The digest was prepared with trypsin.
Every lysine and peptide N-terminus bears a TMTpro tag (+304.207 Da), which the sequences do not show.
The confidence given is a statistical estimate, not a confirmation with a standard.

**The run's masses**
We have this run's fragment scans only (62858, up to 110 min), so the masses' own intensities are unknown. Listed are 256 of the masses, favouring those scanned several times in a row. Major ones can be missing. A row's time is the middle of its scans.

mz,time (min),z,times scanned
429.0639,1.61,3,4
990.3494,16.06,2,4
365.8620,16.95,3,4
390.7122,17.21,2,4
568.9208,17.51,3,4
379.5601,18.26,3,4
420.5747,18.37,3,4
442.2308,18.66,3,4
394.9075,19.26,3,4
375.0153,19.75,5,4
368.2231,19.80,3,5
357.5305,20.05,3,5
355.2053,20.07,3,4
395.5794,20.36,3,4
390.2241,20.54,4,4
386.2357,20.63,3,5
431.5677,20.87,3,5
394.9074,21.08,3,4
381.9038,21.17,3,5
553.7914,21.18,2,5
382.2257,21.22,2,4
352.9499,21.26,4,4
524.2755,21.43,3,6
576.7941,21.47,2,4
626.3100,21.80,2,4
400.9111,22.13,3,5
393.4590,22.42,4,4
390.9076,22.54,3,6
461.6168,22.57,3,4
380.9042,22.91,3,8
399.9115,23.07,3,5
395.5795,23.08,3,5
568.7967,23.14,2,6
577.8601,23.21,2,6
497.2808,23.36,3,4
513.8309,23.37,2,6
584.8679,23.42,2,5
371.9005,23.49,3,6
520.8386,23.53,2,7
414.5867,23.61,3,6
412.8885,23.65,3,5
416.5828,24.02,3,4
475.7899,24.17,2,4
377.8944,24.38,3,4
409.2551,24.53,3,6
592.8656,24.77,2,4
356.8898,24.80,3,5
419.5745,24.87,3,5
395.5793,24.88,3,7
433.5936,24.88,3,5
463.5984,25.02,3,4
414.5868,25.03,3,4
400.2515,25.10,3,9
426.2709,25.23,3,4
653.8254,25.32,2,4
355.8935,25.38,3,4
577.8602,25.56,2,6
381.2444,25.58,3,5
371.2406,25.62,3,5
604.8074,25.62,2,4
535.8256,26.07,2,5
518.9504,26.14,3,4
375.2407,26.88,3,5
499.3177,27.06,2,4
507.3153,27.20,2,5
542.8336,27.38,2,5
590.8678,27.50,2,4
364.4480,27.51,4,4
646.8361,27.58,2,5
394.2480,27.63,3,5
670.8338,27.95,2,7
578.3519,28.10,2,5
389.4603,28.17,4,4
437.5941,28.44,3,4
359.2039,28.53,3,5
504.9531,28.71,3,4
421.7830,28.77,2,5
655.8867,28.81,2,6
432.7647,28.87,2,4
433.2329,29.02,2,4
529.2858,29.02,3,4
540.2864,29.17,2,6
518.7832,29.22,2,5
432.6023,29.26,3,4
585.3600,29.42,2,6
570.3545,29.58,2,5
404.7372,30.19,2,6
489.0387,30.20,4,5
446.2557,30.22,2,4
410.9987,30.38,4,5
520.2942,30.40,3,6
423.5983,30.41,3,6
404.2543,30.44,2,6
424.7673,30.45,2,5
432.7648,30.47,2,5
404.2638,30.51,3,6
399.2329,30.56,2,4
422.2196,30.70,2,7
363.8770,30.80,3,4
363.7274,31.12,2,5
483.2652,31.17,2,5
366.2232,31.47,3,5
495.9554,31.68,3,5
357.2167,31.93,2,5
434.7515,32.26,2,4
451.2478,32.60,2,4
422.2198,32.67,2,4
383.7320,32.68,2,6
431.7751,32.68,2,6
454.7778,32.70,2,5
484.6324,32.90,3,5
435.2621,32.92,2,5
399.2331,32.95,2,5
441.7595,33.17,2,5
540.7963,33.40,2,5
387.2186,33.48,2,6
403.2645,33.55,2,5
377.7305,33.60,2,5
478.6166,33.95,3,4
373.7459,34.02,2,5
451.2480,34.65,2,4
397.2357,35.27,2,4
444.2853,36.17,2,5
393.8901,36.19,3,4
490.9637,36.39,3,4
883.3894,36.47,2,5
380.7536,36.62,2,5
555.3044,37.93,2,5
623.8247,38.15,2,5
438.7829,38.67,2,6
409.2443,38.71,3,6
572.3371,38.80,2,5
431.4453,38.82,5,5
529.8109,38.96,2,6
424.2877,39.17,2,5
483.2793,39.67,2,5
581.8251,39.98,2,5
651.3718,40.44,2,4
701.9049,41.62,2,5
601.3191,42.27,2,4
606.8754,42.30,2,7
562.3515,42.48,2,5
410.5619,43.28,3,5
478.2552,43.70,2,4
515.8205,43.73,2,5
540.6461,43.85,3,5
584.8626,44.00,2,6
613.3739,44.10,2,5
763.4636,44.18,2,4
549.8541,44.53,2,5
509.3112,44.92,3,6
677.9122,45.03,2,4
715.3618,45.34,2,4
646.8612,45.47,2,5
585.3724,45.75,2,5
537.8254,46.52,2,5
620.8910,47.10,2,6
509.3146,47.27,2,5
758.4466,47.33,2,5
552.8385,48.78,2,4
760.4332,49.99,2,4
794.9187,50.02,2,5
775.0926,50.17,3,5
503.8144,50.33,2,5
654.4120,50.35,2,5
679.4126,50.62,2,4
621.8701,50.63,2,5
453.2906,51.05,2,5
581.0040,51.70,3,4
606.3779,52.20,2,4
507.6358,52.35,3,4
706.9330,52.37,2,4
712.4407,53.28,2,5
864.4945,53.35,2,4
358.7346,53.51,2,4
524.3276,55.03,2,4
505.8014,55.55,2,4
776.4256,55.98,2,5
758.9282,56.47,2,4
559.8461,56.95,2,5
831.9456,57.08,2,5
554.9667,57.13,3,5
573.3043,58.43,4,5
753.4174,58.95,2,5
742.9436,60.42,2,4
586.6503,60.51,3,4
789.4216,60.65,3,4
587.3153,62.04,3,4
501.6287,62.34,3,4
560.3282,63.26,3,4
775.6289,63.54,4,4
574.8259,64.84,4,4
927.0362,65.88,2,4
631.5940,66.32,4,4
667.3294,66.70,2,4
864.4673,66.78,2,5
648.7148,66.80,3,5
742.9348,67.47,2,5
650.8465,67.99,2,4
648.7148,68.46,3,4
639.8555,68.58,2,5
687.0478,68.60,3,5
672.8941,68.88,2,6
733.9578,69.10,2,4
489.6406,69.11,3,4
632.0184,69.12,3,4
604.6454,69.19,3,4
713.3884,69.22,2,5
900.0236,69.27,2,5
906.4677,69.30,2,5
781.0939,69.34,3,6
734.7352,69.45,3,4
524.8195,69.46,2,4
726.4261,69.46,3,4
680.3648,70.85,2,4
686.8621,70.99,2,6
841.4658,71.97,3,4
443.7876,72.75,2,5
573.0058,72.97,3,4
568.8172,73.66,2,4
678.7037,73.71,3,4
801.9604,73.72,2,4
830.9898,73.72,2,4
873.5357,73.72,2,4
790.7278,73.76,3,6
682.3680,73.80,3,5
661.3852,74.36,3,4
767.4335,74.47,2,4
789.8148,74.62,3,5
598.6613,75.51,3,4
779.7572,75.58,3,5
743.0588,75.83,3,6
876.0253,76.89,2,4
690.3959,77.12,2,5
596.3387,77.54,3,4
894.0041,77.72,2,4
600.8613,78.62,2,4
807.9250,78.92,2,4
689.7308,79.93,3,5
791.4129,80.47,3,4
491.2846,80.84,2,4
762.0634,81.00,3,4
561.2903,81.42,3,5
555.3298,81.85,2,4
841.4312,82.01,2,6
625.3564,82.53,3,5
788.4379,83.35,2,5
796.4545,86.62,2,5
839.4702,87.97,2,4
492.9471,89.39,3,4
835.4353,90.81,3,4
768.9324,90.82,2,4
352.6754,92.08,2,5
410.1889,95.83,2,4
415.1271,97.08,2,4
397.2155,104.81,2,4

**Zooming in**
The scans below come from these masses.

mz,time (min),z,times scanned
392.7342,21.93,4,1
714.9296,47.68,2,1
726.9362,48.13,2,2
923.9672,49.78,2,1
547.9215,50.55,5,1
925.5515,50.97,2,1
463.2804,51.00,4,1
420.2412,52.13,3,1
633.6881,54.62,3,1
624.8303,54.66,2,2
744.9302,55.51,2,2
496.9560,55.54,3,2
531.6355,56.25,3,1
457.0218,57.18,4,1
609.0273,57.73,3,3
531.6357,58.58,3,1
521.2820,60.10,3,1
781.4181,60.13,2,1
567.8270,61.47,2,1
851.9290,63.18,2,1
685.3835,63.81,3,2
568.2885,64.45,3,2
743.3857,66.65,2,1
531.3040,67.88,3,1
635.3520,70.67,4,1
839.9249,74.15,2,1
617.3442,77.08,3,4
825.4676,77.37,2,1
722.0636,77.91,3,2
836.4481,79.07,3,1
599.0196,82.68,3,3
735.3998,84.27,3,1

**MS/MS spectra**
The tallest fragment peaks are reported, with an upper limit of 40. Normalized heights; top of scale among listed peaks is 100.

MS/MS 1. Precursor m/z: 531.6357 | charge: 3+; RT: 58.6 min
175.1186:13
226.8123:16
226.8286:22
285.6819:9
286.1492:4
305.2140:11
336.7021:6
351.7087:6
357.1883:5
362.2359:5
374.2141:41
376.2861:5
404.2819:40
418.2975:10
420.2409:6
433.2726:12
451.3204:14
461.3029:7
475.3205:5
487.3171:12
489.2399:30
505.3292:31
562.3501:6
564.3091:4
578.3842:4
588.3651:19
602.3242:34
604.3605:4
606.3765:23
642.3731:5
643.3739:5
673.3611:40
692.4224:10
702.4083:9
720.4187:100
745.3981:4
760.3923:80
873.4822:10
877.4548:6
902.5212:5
Peptide call: VTTNISALN(+0.98)AQR 0.50; VTTNISAIN(+0.98)AQR 0.50
The I/L forms fit the peaks equally well.
Explained peaks for the leading candidate: y1 = 175.1186, y2-NH3 = 286.1492, cleaved tag = 305.2140, y3-NH3 = 357.1883, y3 = 374.2141, a1 = 376.2861, b1 = 404.2819, b2-H2O = 487.3171, y4 = 489.2399, b2 = 505.3292, a3 = 578.3842, b3-H2O = 588.3651, y5 = 602.3242, b3 = 606.3765, y6 = 673.3611, a4 = 692.4224, b4-H2O = 702.4083, b4 = 720.4187, y7 = 760.3923, y8 = 873.4822, b6-H2O = 902.5212

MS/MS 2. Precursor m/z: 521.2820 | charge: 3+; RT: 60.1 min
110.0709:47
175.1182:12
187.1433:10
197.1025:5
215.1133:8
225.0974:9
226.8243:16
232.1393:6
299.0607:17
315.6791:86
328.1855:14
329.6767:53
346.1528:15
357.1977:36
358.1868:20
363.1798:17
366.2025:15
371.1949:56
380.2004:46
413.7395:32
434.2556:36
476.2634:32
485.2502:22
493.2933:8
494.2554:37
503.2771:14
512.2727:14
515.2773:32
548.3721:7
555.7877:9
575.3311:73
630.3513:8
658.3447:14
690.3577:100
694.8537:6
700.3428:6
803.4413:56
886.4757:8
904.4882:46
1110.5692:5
Peptide call: ESHTIDVLMGR 0.99
Explained peaks: imm(H) = 110.0709, y1 = 175.1182, int SH-CO = 197.1025, y2-NH3 = 215.1133, int SH = 225.0974, y2 = 232.1393, int IDV = 328.1855, b3++ = 329.6767, y3-NH3 = 346.1528, y3 = 363.1798, b4-H2O++ = 371.1949, b4++ = 380.2004, b1 = 434.2556, y4 = 476.2634, b6-H2O++ = 485.2502, a2 = 493.2933, b6++ = 494.2554, b2-H2O = 503.2771, y9-H2O++ = 512.2727, prec-H2O+++ = 515.2773, y10-H2O++ = 555.7877, y5 = 575.3311, a3 = 630.3513, b3 = 658.3447, y6 = 690.3577, y7 = 803.4413, y8-H2O = 886.4757, y8 = 904.4882, y10-H2O = 1110.5692

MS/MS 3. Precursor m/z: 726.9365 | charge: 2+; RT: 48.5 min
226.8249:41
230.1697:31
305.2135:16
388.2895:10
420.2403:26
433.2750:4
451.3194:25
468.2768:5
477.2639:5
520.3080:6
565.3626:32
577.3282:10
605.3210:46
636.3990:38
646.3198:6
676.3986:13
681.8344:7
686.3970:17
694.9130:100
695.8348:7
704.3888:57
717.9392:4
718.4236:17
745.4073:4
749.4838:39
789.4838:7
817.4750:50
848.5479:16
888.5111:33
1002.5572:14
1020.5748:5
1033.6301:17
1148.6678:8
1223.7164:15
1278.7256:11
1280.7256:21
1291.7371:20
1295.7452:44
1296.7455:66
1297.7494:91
Peptide call: DGQVLANK 0.99
Explained peaks: cleaved tag = 305.2135, b1 = 420.2403, y1 = 451.3194, b2 = 477.2639, y2 = 565.3626, a3 = 577.3282, b3 = 605.3210, y3 = 636.3990, a4 = 676.3986, b4 = 704.3888, prec-NH3++ = 718.4236, y4 = 749.4838, a5 = 789.4838, b5 = 817.4750, y5 = 848.5479, b6 = 888.5111, b7 = 1002.5572, y7 = 1033.6301

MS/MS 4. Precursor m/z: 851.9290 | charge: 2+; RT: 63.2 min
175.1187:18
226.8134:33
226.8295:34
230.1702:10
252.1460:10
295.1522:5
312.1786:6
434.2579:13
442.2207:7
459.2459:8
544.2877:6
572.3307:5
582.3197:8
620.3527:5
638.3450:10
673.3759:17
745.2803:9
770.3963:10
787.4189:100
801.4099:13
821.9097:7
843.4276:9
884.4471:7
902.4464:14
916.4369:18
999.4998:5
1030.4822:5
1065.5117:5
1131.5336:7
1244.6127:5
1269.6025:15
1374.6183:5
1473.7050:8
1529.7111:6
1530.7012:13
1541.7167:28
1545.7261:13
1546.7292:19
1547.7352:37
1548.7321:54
Peptide call: EGFYN(+0.98)NTIFHR 0.99
Explained peaks: y1 = 175.1187, y2-NH3 = 295.1522, y2 = 312.1786, b1 = 434.2579, y3-NH3 = 442.2207, y3 = 459.2459, y4 = 572.3307, b3 = 638.3450, y5 = 673.3759, y6-NH3 = 770.3963, y6 = 787.4189, b4 = 801.4099, y7-H2O = 884.4471, y7 = 902.4464, b5 = 916.4369, b6 = 1030.4822, y8 = 1065.5117, b7 = 1131.5336, b8 = 1244.6127, y10 = 1269.6025

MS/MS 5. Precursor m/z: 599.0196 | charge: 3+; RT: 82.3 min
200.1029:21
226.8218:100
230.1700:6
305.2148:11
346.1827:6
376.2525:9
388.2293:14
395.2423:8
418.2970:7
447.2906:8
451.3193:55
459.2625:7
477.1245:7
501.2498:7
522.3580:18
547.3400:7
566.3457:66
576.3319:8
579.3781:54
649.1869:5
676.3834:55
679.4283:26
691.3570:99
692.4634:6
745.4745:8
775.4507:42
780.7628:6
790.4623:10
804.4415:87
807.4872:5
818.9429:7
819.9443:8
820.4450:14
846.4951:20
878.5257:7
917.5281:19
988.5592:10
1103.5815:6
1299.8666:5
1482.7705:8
Peptide call: AAEDLLAQIDK 0.99
Explained peaks: int AQ = 200.1029, cleaved tag = 305.2148, b1 = 376.2525, y4-H2O++ = 395.2423, b2 = 447.2906, y1 = 451.3193, y2 = 566.3457, b3 = 576.3319, y3 = 679.4283, b4 = 691.3570, y4-NH3 = 790.4623, b5 = 804.4415, y4 = 807.4872, y5 = 878.5257, b6 = 917.5281, b7 = 988.5592
Another precursor seems to contribute: LEEVAQELGAK, 3+, precursor 599.02. Ions: y2 = 522.3580, b2 = 547.3400, y3 = 579.3781, b3 = 676.3834, y4 = 692.4634, b4 = 775.4507, b7 = 1103.5815

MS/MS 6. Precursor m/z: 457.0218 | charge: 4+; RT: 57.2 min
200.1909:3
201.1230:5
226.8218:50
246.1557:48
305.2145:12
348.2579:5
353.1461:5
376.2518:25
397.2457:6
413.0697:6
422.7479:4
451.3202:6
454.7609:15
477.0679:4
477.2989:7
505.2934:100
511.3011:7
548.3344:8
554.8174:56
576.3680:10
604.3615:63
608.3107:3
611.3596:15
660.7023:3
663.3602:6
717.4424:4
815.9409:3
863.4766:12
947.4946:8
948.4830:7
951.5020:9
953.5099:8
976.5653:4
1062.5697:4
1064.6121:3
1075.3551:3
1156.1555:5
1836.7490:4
Peptide call: AEVISIDKDAR 0.99
Explained peaks: int IS = 201.1230, y2 = 246.1557, cleaved tag = 305.2145, a1 = 348.2579, b1 = 376.2518, y4++ = 397.2457, y5++ = 454.7609, a2 = 477.2989, b2 = 505.2934, y6++ = 511.3011, int DK = 548.3344, y7++ = 554.8174, a3 = 576.3680, b3 = 604.3615, y8++ = 611.3596, int DKD = 663.3602, b4 = 717.4424

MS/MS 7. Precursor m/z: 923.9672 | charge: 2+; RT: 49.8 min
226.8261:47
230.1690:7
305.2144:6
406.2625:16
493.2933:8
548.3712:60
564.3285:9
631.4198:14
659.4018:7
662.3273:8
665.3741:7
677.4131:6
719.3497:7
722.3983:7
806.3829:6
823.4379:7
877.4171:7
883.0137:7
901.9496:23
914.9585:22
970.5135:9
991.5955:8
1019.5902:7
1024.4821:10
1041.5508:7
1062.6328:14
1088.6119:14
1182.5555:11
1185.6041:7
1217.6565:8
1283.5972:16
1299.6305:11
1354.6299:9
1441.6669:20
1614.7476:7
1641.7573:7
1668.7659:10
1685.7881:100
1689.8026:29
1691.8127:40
Peptide call: TSATGTFASGPGTMTR 0.99
Explained peaks: cleaved tag = 305.2144, b1 = 406.2625, b2 = 493.2933, b3 = 564.3285, y6 = 662.3273, b4 = 665.3741, y7 = 719.3497, b5 = 722.3983, y8 = 806.3829, b6 = 823.4379, y9 = 877.4171, prec-H2O++ = 914.9585, b7 = 970.5135, y10 = 1024.4821, b8 = 1041.5508, y12 = 1182.5555, b10 = 1185.6041, y13 = 1283.5972, y14 = 1354.6299, y15 = 1441.6669

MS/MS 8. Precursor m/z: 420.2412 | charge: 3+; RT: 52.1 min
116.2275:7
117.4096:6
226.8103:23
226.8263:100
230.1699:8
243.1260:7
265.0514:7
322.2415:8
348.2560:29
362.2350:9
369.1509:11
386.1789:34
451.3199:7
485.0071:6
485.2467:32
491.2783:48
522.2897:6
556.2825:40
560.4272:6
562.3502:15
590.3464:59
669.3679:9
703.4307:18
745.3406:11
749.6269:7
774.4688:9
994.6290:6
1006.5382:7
Peptide call: GEVLAVGN(-17.03)GR 0.70; anything else 0.30
Explained peaks: y5++ = 243.1260, b1 = 362.2350, y4-NH3 = 369.1509, y4 = 386.1789, y5 = 485.2467, b2 = 491.2783, y6 = 556.2825, a3 = 562.3502, b3 = 590.3464, y7 = 669.3679, b4 = 703.4307, b5 = 774.4688

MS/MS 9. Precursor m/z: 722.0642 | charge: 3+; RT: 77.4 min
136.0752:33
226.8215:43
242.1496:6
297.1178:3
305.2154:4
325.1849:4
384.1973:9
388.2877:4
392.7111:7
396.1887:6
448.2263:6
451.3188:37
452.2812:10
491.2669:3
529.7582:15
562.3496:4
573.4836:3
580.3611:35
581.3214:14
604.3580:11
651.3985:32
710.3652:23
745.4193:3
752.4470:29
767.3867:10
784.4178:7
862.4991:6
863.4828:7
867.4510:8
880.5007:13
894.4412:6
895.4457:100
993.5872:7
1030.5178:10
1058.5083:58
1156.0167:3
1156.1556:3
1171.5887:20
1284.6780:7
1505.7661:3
Peptide call: FEEGQYILQTAEK 0.99
Explained peaks: imm(Y) = 136.0752, int LQ = 242.1496, cleaved tag = 305.2154, y1 = 451.3188, b1 = 452.2812, y2-H2O = 562.3496, y2 = 580.3611, b2 = 581.3214, y3 = 651.3985, b3 = 710.3652, y4 = 752.4470, b4 = 767.3867, y5-H2O = 862.4991, y5-NH3 = 863.4828, a5 = 867.4510, y5 = 880.5007, b5 = 895.4457, y6 = 993.5872, a6 = 1030.5178, b6 = 1058.5083, b7 = 1171.5887, b8 = 1284.6780

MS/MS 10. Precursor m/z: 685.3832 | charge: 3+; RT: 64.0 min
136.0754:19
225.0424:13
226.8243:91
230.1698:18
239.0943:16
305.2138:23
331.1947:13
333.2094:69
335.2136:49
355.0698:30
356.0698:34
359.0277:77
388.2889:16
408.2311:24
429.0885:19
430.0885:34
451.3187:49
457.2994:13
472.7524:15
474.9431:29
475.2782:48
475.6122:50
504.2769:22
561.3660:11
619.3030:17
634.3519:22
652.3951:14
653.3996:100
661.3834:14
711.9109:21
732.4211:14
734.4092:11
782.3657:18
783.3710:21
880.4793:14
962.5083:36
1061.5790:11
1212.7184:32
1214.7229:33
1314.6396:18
Peptide call: IQDATEVINGGSNK 0.90
Explained peaks: cleaved tag = 305.2138, y1 = 451.3187, y3 = 652.3951, b3 = 661.3834, b4 = 732.4211, y6 = 880.4793, b6 = 962.5083, b7 = 1061.5790

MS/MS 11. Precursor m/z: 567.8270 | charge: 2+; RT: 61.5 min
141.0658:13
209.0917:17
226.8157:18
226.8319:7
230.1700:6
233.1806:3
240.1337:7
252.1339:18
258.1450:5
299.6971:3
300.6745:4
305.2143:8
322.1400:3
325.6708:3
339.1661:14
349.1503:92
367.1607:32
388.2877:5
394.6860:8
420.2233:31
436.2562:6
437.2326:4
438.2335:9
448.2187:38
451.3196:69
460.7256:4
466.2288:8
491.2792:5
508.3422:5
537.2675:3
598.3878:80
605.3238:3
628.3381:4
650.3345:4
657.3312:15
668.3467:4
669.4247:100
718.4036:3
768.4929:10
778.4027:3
Peptide call: not identified

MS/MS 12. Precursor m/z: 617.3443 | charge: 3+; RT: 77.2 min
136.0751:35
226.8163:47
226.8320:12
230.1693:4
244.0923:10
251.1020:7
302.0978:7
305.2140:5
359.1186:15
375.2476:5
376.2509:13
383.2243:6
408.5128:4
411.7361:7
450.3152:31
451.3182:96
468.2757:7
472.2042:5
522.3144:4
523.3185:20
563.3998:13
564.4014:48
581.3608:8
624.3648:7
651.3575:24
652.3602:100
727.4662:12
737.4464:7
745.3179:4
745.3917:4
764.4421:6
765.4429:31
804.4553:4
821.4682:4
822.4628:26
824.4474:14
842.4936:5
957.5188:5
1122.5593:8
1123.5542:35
Peptide call: AFEIGADDYIK 0.99
Explained peaks: imm(Y) = 136.0751, int GAD = 244.0923, int ADD = 302.0978, cleaved tag = 305.2140, int GADD = 359.1186, b1 = 376.2509, y1 = 451.3182, b2 = 523.3185, y2 = 564.4014, a3 = 624.3648, b3 = 652.3602, y3 = 727.4662, a4 = 737.4464, b4 = 765.4429, b5-H2O = 804.4553, b5 = 822.4628, y4 = 842.4936, y5 = 957.5188, b8 = 1123.5542

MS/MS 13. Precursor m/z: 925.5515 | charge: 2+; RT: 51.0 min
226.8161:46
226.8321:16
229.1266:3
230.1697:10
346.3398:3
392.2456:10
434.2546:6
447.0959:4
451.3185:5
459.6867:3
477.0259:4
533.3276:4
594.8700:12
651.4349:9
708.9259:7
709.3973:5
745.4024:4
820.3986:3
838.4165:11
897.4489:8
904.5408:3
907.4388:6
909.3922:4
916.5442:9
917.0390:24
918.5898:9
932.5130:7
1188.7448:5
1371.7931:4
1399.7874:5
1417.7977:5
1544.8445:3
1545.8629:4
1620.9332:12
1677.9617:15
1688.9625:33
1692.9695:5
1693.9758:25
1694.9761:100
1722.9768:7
Peptide call: EVENRPAVSLK 0.98
Explained peaks: b1 = 434.2546, y1 = 451.3185, b2 = 533.3276, y8++ = 594.8700, y3 = 651.4349, y10++ = 708.9259, prec-H2O++ = 916.5442, prec-NH3++ = 917.0390, y6 = 918.5898, b5 = 932.5130, y8 = 1188.7448, a10 = 1371.7931, b10 = 1399.7874

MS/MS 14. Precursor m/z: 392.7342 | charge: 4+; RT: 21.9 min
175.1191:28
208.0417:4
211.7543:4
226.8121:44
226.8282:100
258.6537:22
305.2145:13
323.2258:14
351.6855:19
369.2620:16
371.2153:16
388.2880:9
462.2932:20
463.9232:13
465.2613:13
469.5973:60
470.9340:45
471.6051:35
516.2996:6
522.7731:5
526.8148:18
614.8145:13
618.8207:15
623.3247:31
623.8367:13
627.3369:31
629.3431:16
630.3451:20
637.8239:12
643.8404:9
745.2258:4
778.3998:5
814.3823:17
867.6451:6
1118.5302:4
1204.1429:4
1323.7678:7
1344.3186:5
Peptide call: KEGEQGRR 0.90
Explained peaks: y1 = 175.1191, y4++ = 258.6537, cleaved tag = 305.2145, y6++ = 351.6855, b1++ = 369.2620, y3-NH3 = 371.2153, b3++ = 462.2932, y4 = 516.2996, b4++ = 526.8148, y5-H2O = 627.3369, y7-NH3 = 814.3823

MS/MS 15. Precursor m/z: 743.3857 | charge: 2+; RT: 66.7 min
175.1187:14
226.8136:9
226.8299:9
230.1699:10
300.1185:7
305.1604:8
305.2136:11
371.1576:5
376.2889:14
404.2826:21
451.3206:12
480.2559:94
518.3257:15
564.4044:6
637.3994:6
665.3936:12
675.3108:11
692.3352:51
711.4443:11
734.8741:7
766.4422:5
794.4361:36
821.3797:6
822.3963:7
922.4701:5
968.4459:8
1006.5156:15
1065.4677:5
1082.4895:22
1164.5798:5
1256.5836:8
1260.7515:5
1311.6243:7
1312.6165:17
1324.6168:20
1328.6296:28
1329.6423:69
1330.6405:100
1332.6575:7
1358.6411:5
Peptide call: VNFEPDSAFR 0.99
Explained peaks: y1 = 175.1187, int PDS = 300.1185, y2-NH3 = 305.1604, cleaved tag = 305.2136, int PDSA = 371.1576, a1 = 376.2889, b1 = 404.2826, y4 = 480.2559, b2 = 518.3257, a3 = 637.3994, b3 = 665.3936, y6-NH3 = 675.3108, y6 = 692.3352, prec-NH3++ = 734.8741, a4 = 766.4422, b4 = 794.4361, y7 = 821.3797, y8 = 968.4459, b6 = 1006.5156, y9-NH3 = 1065.4677, y9 = 1082.4895, b8 = 1164.5798

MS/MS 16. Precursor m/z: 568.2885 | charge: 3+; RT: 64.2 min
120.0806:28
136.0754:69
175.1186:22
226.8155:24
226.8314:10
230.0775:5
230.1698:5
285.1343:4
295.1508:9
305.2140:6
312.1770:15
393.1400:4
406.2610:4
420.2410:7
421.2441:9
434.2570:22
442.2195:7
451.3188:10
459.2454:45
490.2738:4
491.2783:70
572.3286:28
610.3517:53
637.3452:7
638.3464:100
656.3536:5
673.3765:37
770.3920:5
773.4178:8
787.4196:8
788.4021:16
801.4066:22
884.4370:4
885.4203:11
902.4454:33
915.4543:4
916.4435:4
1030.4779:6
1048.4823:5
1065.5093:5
The same neutral mass as scan 4, at another charge. A modification may sit on another residue here, which would move the fragments between the two sites. Shared peaks include scan 4's b6, y1, y2, y3, y4, y5, y7 and y8.
Peptide call: EGFYNN(+0.98)TIFHR 0.85; EGFYN(+0.98)NTIFHR 0.10
The site of the modification is ambiguous.
Explained peaks for the leading candidate: imm(F) = 120.0806, imm(Y) = 136.0754, y1 = 175.1186, int NN(+0.98) = 230.0775, int FH = 285.1343, y2-NH3 = 295.1508, cleaved tag = 305.2140, y2 = 312.1770, int YNN(+0.98) = 393.1400, a1 = 406.2610, b1 = 434.2570, y3-NH3 = 442.2195, y3 = 459.2454, b2 = 491.2783, y4 = 572.3286, a3 = 610.3517, b3 = 638.3464, y5-NH3 = 656.3536, y5 = 673.3765, y6-H2O = 770.3920, a4 = 773.4178, y6 = 788.4021, b4 = 801.4066, y7-H2O = 884.4370, y7-NH3 = 885.4203, y7 = 902.4454, b5 = 915.4543, b6 = 1030.4779, y8-NH3 = 1048.4823, y8 = 1065.5093

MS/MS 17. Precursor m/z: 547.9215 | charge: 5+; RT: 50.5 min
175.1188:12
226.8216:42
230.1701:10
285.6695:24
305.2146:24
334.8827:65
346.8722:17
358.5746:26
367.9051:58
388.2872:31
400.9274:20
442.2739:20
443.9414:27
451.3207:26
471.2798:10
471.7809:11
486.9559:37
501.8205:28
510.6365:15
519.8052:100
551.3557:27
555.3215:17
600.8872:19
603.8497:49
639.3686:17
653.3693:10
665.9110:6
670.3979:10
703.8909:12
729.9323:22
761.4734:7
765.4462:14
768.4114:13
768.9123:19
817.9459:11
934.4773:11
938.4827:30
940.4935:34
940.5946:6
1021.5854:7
Peptide call: HQKVVEEAPAPGITPELRR 0.99
Explained peaks: y1 = 175.1188, b2++ = 285.6695, cleaved tag = 305.2146, b3+++ = 334.8827, y9+++ = 346.8722, b4+++ = 367.9051, b5+++ = 400.9274, b1 = 442.2739, b6+++ = 443.9414, y8++ = 471.2798, y8++ isotope = 471.7809, b7+++ = 486.9559, b3++ = 501.8205, b8+++ = 510.6365, y9++ = 519.8052, b4++ = 551.3557, y10++ = 555.3215, b5++ = 600.8872, y11++ = 603.8497, y12++ = 639.3686, y5-NH3 = 653.3693, y5 = 670.3979, y13++ = 703.8909, b7++ = 729.9323, b8++ = 765.4462, y14++ = 768.4114, y14++ isotope = 768.9123, y15++ = 817.9459, y9-NH3 = 1021.5854

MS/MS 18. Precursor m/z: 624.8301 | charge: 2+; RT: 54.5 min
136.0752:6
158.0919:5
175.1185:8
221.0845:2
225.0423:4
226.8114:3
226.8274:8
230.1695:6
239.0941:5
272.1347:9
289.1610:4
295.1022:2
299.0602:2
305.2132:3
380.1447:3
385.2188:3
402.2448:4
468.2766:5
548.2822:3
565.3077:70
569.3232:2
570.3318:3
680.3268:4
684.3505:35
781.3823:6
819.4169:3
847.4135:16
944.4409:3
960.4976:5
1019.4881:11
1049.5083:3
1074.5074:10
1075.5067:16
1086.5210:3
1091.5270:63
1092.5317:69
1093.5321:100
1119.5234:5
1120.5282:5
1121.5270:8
Peptide call: YTDYLGGR 0.99
Explained peaks: imm(Y) = 136.0752, y1-NH3 = 158.0919, y1 = 175.1185, y3-NH3 = 272.1347, y3 = 289.1610, cleaved tag = 305.2132, int TDY = 380.1447, y4-NH3 = 385.2188, y4 = 402.2448, b1 = 468.2766, y5-NH3 = 548.2822, y5 = 565.3077, b2 = 569.3232, b3 = 684.3505, y7 = 781.3823, a4 = 819.4169, b4 = 847.4135, b5 = 960.4976

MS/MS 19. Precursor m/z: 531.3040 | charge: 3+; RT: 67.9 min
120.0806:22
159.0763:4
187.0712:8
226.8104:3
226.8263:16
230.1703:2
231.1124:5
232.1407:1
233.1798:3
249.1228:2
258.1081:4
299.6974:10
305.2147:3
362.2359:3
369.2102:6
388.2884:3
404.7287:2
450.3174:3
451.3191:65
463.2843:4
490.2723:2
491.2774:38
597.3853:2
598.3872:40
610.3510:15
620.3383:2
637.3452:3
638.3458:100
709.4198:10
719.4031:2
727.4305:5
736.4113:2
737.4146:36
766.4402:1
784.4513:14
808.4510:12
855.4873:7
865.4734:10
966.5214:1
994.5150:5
Peptide call: GEFVAGEFK 0.99
Explained peaks: imm(F) = 120.0806, int GE-CO = 159.0763, int GE = 187.0712, int AGE = 258.1081, y2++ = 299.6974, cleaved tag = 305.2147, b1 = 362.2359, y1 = 451.3191, a2 = 463.2843, b2 = 491.2774, y2 = 598.3872, a3 = 610.3510, b3-H2O = 620.3383, b3 = 638.3458, y3-H2O = 709.4198, b4-H2O = 719.4031, y3 = 727.4305, b4 = 737.4146, y4-H2O = 766.4402, y4 = 784.4513, b5 = 808.4510, y5 = 855.4873, b6 = 865.4734, a7 = 966.5214, b7 = 994.5150

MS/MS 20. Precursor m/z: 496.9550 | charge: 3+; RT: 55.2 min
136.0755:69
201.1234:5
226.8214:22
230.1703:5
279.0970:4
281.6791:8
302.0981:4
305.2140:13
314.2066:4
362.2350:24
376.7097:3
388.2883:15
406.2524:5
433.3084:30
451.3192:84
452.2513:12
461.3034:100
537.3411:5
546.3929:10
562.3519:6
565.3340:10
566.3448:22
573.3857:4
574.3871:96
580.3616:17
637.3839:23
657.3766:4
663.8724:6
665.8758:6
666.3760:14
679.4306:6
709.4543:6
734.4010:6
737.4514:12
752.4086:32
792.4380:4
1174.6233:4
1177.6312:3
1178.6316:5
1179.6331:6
Peptide call: GVLYN(+0.98)GEK 0.99
Explained peaks: imm(Y) = 136.0755, int YN(+0.98) = 279.0970, y2-H2O++ = 281.6791, int N(+0.98)GE = 302.0981, cleaved tag = 305.2140, b1 = 362.2350, y4++ = 376.7097, a2 = 433.3084, y1 = 451.3192, b2 = 461.3034, a3 = 546.3929, y2-H2O = 562.3519, b3 = 574.3871, y2 = 580.3616, y3 = 637.3839, a4 = 709.4543, y4-H2O = 734.4010, b4 = 737.4514, y4 = 752.4086

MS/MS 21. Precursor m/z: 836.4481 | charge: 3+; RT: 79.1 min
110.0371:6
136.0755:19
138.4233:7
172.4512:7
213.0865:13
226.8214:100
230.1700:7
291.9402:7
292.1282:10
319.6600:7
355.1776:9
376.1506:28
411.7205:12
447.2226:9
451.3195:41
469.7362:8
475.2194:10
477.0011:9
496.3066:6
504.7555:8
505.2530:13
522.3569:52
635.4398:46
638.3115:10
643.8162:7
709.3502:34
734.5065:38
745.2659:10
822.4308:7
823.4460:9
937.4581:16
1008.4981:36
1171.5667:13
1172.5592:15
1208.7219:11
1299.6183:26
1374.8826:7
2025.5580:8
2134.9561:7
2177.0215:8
Peptide call: M(+15.99)ADAIDAYQPDYVVLAK 0.99
Explained peaks: imm(Y) = 136.0755, int PD = 213.0865, int YQ = 292.1282, int PDY = 376.1506, y1 = 451.3195, int PDYV = 475.2194, y2 = 522.3569, y3 = 635.4398, b3 = 638.3115, b4 = 709.3502, y4 = 734.5065, b5 = 822.4308, b6 = 937.4581, b7 = 1008.4981, b8 = 1171.5667, y8 = 1208.7219, b9 = 1299.6183

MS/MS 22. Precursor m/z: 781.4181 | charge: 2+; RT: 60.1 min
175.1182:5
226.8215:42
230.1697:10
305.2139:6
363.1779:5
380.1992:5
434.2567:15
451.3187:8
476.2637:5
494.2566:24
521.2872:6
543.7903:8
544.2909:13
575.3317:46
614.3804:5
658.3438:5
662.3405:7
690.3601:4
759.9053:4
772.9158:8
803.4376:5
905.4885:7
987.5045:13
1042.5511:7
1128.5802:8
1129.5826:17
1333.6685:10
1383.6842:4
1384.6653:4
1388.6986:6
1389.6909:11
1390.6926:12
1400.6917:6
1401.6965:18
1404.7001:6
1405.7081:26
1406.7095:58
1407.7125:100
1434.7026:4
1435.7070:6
Same neutral mass as scan 2, at another charge and at about the same time. Shared peaks include that scan's b3, b6++, y1, y3, y4, y5, y6 and y7.
Peptide call: ESHTIDVLMGR 0.99
Explained peaks: y1 = 175.1182, cleaved tag = 305.2139, y3 = 363.1779, b1 = 434.2567, y4 = 476.2637, b6++ = 494.2566, b2 = 521.2872, b7++ = 543.7903, y5 = 575.3317, b3 = 658.3438, y6 = 690.3601, y7 = 803.4376, b6 = 987.5045, y10 = 1128.5802

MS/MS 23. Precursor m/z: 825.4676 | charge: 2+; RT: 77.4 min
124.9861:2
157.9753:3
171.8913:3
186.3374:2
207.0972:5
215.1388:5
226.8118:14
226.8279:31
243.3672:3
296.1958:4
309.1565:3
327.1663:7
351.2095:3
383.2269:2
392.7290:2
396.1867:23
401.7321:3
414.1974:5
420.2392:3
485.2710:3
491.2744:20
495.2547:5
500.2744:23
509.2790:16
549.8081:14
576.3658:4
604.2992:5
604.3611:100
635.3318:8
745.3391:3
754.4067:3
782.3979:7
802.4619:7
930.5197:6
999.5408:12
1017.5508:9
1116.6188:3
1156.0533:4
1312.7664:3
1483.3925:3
Peptide call: DAIPTQSVLTITS 0.99
Explained peaks: y2 = 207.0972, int LT = 215.1388, int PTQ-H2O = 309.1565, int PTQ = 327.1663, int AIPT = 383.2269, int PTQS = 414.1974, b1 = 420.2392, b2 = 491.2744, a3 = 576.3658, b3 = 604.3611, b5 = 802.4619, b6 = 930.5197, b7-H2O = 999.5408, b7 = 1017.5508, b8 = 1116.6188

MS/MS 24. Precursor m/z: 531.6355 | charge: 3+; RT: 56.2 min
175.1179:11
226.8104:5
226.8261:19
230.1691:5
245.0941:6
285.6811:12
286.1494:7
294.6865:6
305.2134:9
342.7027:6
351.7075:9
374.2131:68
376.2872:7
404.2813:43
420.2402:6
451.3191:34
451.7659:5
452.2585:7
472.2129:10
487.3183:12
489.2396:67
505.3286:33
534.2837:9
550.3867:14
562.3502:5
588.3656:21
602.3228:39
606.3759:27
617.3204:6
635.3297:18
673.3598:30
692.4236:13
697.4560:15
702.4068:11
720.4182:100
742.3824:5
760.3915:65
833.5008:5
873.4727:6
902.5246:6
Peptide call: VTTNISALN(+0.98)AQR 0.50; VTTNISAIN(+0.98)AQR 0.50
The I/L forms fit the peaks equally well.
Explained peaks for the leading candidate: y1 = 175.1179, y2-NH3 = 286.1494, cleaved tag = 305.2134, y3 = 374.2131, a1 = 376.2872, b1 = 404.2813, y4-NH3 = 472.2129, b2-H2O = 487.3183, y4 = 489.2396, b2 = 505.3286, b3-H2O = 588.3656, y5 = 602.3228, b3 = 606.3759, y6 = 673.3598, a4 = 692.4236, b4-H2O = 702.4068, b4 = 720.4182, y7-H2O = 742.3824, y7 = 760.3915, b5 = 833.5008, y8 = 873.4727, b6-H2O = 902.5246

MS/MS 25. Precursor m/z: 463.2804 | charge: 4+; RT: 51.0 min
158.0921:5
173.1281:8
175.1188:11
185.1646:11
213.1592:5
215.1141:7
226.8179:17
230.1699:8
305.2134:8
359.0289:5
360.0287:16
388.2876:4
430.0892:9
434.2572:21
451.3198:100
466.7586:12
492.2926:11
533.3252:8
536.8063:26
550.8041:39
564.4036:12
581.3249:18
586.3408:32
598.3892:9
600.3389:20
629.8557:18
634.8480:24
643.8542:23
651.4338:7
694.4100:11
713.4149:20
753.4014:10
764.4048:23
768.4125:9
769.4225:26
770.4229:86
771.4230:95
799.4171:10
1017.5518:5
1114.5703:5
The same neutral mass as scan 13, at another charge and at about the same time. The peaks in common include that scan's b1, b2, y1 and y3.
Peptide call: EVENRPAVSLK 0.99
Explained peaks: cleaved tag = 305.2134, b1 = 434.2572, y1 = 451.3198, b5++ = 466.7586, b2 = 533.3252, b7++ = 550.8041, y2 = 564.4036, b8++ = 600.3389, b9-H2O++ = 634.8480, b9++ = 643.8542, y3 = 651.4338

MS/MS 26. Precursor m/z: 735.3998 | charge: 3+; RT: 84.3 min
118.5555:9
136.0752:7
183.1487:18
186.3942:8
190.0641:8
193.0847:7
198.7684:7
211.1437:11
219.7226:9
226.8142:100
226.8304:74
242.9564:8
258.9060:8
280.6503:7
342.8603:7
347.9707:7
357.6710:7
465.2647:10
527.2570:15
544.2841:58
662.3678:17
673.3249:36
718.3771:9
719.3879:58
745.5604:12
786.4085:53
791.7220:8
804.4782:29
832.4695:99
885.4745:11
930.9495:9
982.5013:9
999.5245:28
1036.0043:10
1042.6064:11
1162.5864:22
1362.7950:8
Peptide call: EIDGLPIYNVIEPGSQR 0.99
Explained peaks: imm(Y) = 136.0752, int LP-CO = 183.1487, int LP = 211.1437, y5-NH3 = 527.2570, y5 = 544.2841, b3 = 662.3678, y6 = 673.3249, b4 = 719.3879, y7 = 786.4085, a5 = 804.4782, b5 = 832.4695, y8 = 885.4745, y9-NH3 = 982.5013, y9 = 999.5245, b7 = 1042.6064, y10 = 1162.5864

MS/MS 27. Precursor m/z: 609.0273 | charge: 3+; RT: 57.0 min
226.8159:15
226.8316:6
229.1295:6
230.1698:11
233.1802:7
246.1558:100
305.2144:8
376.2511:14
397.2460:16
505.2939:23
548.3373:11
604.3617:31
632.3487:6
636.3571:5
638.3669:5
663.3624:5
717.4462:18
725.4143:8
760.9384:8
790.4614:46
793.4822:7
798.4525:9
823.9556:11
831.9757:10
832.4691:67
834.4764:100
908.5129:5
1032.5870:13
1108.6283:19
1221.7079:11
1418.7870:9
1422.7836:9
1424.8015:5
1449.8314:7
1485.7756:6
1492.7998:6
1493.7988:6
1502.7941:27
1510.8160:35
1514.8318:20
Same neutral mass as scan 6, at another charge and at about the same time. Recurring here: that scan's b1, b2, b3, b4, y2 and y4++.
Peptide call: AEVISIDKDAR 0.99
Explained peaks: y2-NH3 = 229.1295, y2 = 246.1558, cleaved tag = 305.2144, b1 = 376.2511, y4++ = 397.2460, b2 = 505.2939, int DK = 548.3373, b3 = 604.3617, int DKD = 663.3624, b4 = 717.4462, y10++ = 725.4143, b9++ = 790.4614, y4 = 793.4822, y5 = 908.5129, b7 = 1032.5870, y7 = 1108.6283, y8 = 1221.7079, y10 = 1449.8314

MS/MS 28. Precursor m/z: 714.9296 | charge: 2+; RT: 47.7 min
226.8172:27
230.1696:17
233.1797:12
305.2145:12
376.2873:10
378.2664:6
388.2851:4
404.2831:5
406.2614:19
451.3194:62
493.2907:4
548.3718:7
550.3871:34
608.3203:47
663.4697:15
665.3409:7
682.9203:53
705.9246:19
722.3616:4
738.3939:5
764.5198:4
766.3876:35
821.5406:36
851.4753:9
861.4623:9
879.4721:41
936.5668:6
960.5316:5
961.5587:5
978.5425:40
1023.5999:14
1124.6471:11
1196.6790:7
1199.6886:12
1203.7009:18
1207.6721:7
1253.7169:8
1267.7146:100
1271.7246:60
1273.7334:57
Peptide call: TSDGTIVK 0.65; TSDGTLVK 0.35
The I/L forms fit the peaks equally well.
Explained peaks for the leading candidate: cleaved tag = 305.2145, a1 = 378.2664, b1 = 406.2614, y1 = 451.3194, b2 = 493.2907, y2 = 550.3871, b3 = 608.3203, y3 = 663.4697, b4 = 665.3409, prec-H2O++ = 705.9246, a5 = 738.3939, y4 = 764.5198, b5 = 766.3876, y5 = 821.5406, a6 = 851.4753, b6-H2O = 861.4623, b6 = 879.4721, y6 = 936.5668, b7-H2O = 960.5316, b7 = 978.5425, y7 = 1023.5999

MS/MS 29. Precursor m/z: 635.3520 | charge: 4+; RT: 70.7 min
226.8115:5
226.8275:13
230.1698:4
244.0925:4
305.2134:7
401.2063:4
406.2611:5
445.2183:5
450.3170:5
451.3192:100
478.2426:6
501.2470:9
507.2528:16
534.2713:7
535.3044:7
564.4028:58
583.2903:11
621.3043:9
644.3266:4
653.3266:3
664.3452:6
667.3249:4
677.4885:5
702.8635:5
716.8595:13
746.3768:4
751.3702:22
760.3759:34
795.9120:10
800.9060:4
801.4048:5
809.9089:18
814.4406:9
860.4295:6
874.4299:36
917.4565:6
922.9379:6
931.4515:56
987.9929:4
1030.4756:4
Peptide call: TEEHNDRFVSVENLLK 0.99
Explained peaks: int EN = 244.0925, cleaved tag = 305.2134, b4++ = 401.2063, b1 = 406.2611, b8+++ = 445.2183, y1 = 451.3192, b9+++ = 478.2426, b10+++ = 507.2528, b2 = 535.3044, y2 = 564.4028, b12+++ = 583.2903, b13+++ = 621.3043, b3 = 664.3452, b8++ = 667.3249, y3 = 677.4885, b9++ = 716.8595, b10-H2O++ = 751.3702, b10++ = 760.3759, b11-H2O++ = 800.9060, b4 = 801.4048, b11++ = 809.9089, b12++ = 874.4299, b13-NH3++ = 922.9379, b13++ = 931.4515, b14++ = 987.9929, b6 = 1030.4756

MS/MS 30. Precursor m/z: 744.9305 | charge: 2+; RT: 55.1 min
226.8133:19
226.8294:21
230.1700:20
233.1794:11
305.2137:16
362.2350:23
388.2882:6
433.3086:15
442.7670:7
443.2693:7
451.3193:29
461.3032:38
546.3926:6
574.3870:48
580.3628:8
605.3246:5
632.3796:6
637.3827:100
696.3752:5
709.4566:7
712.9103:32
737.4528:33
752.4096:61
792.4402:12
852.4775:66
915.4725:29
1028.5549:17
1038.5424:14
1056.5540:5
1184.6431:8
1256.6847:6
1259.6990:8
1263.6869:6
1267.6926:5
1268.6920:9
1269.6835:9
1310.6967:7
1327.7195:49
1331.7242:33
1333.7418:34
Same neutral mass as scan 20, in a different charge state and at about the same time. Shared peaks include scan 20's b1, b2, b3, b4, y1, y2, y3 and y4.
Peptide call: GVLYN(+0.98)GEK 0.99
Explained peaks: cleaved tag = 305.2137, b1 = 362.2350, a2 = 433.3086, y1 = 451.3193, b2 = 461.3032, a3 = 546.3926, b3 = 574.3870, y2 = 580.3628, y3 = 637.3827, a4 = 709.4566, b4 = 737.4528, y4 = 752.4096, b5 = 852.4775, y5 = 915.4725, y6 = 1028.5549, b7 = 1038.5424

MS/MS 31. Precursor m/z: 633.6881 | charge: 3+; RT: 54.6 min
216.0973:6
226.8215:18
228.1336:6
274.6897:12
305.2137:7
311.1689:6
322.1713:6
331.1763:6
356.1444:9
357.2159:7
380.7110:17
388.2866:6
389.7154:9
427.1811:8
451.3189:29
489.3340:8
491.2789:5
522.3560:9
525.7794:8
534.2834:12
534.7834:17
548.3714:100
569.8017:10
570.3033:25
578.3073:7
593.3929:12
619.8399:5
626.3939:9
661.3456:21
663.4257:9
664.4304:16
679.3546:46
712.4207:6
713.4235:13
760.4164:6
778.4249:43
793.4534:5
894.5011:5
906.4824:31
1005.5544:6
Peptide call: GESTVQVTNMPK 0.99
Explained peaks: int TN = 216.0973, int VQ = 228.1336, y2++ = 274.6897, cleaved tag = 305.2137, y1 = 451.3189, b2 = 491.2789, y2 = 548.3714, b3 = 578.3073, b4-H2O = 661.3456, b4 = 679.3546, b5-H2O = 760.4164, b5 = 778.4249, y4 = 793.4534, y5 = 894.5011, b6 = 906.4824, b7 = 1005.5544

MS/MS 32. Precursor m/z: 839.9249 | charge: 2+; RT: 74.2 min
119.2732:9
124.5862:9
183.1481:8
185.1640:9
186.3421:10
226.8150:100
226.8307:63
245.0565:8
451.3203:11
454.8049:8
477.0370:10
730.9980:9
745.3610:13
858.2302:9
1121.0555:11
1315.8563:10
Peptide call: unassigned

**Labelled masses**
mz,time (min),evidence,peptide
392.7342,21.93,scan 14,KEGEQGRR
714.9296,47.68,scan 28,TSDGTIVK (I or L uncertain)
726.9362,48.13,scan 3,DGQVLANK
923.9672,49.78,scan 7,TSATGTFASGPGTMTR
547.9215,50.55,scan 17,HQKVVEEAPAPGITPELRR
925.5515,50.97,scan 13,EVENRPAVSLK
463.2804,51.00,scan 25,EVENRPAVSLK
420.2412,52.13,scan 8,GEVLAVGN(-17.03)GR (uncertain)
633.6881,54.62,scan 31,GESTVQVTNMPK
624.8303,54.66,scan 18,YTDYLGGR
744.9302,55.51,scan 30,GVLYN(+0.98)GEK
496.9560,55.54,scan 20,GVLYN(+0.98)GEK
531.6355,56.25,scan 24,VTTNISALN(+0.98)AQR (I or L uncertain)
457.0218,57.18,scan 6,AEVISIDKDAR
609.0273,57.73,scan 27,AEVISIDKDAR
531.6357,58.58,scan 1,VTTNISALN(+0.98)AQR (I or L uncertain)
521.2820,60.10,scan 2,ESHTIDVLMGR
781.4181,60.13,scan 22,ESHTIDVLMGR
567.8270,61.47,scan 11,unlabelled
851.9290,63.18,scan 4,EGFYN(+0.98)NTIFHR
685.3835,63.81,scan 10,IQDATEVINGGSNK
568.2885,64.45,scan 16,EGFYNN(+0.98)TIFHR (site uncertain)
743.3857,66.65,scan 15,VNFEPDSAFR
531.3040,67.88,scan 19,GEFVAGEFK
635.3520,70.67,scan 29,TEEHNDRFVSVENLLK
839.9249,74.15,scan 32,unlabelled
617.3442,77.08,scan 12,AFEIGADDYIK
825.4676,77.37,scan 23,DAIPTQSVLTITS
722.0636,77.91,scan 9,FEEGQYILQTAEK
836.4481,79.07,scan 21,M(+15.99)ADAIDAYQPDYVVLAK
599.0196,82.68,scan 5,AAEDLLAQIDK
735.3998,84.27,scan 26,EIDGLPIYNVIEPGSQR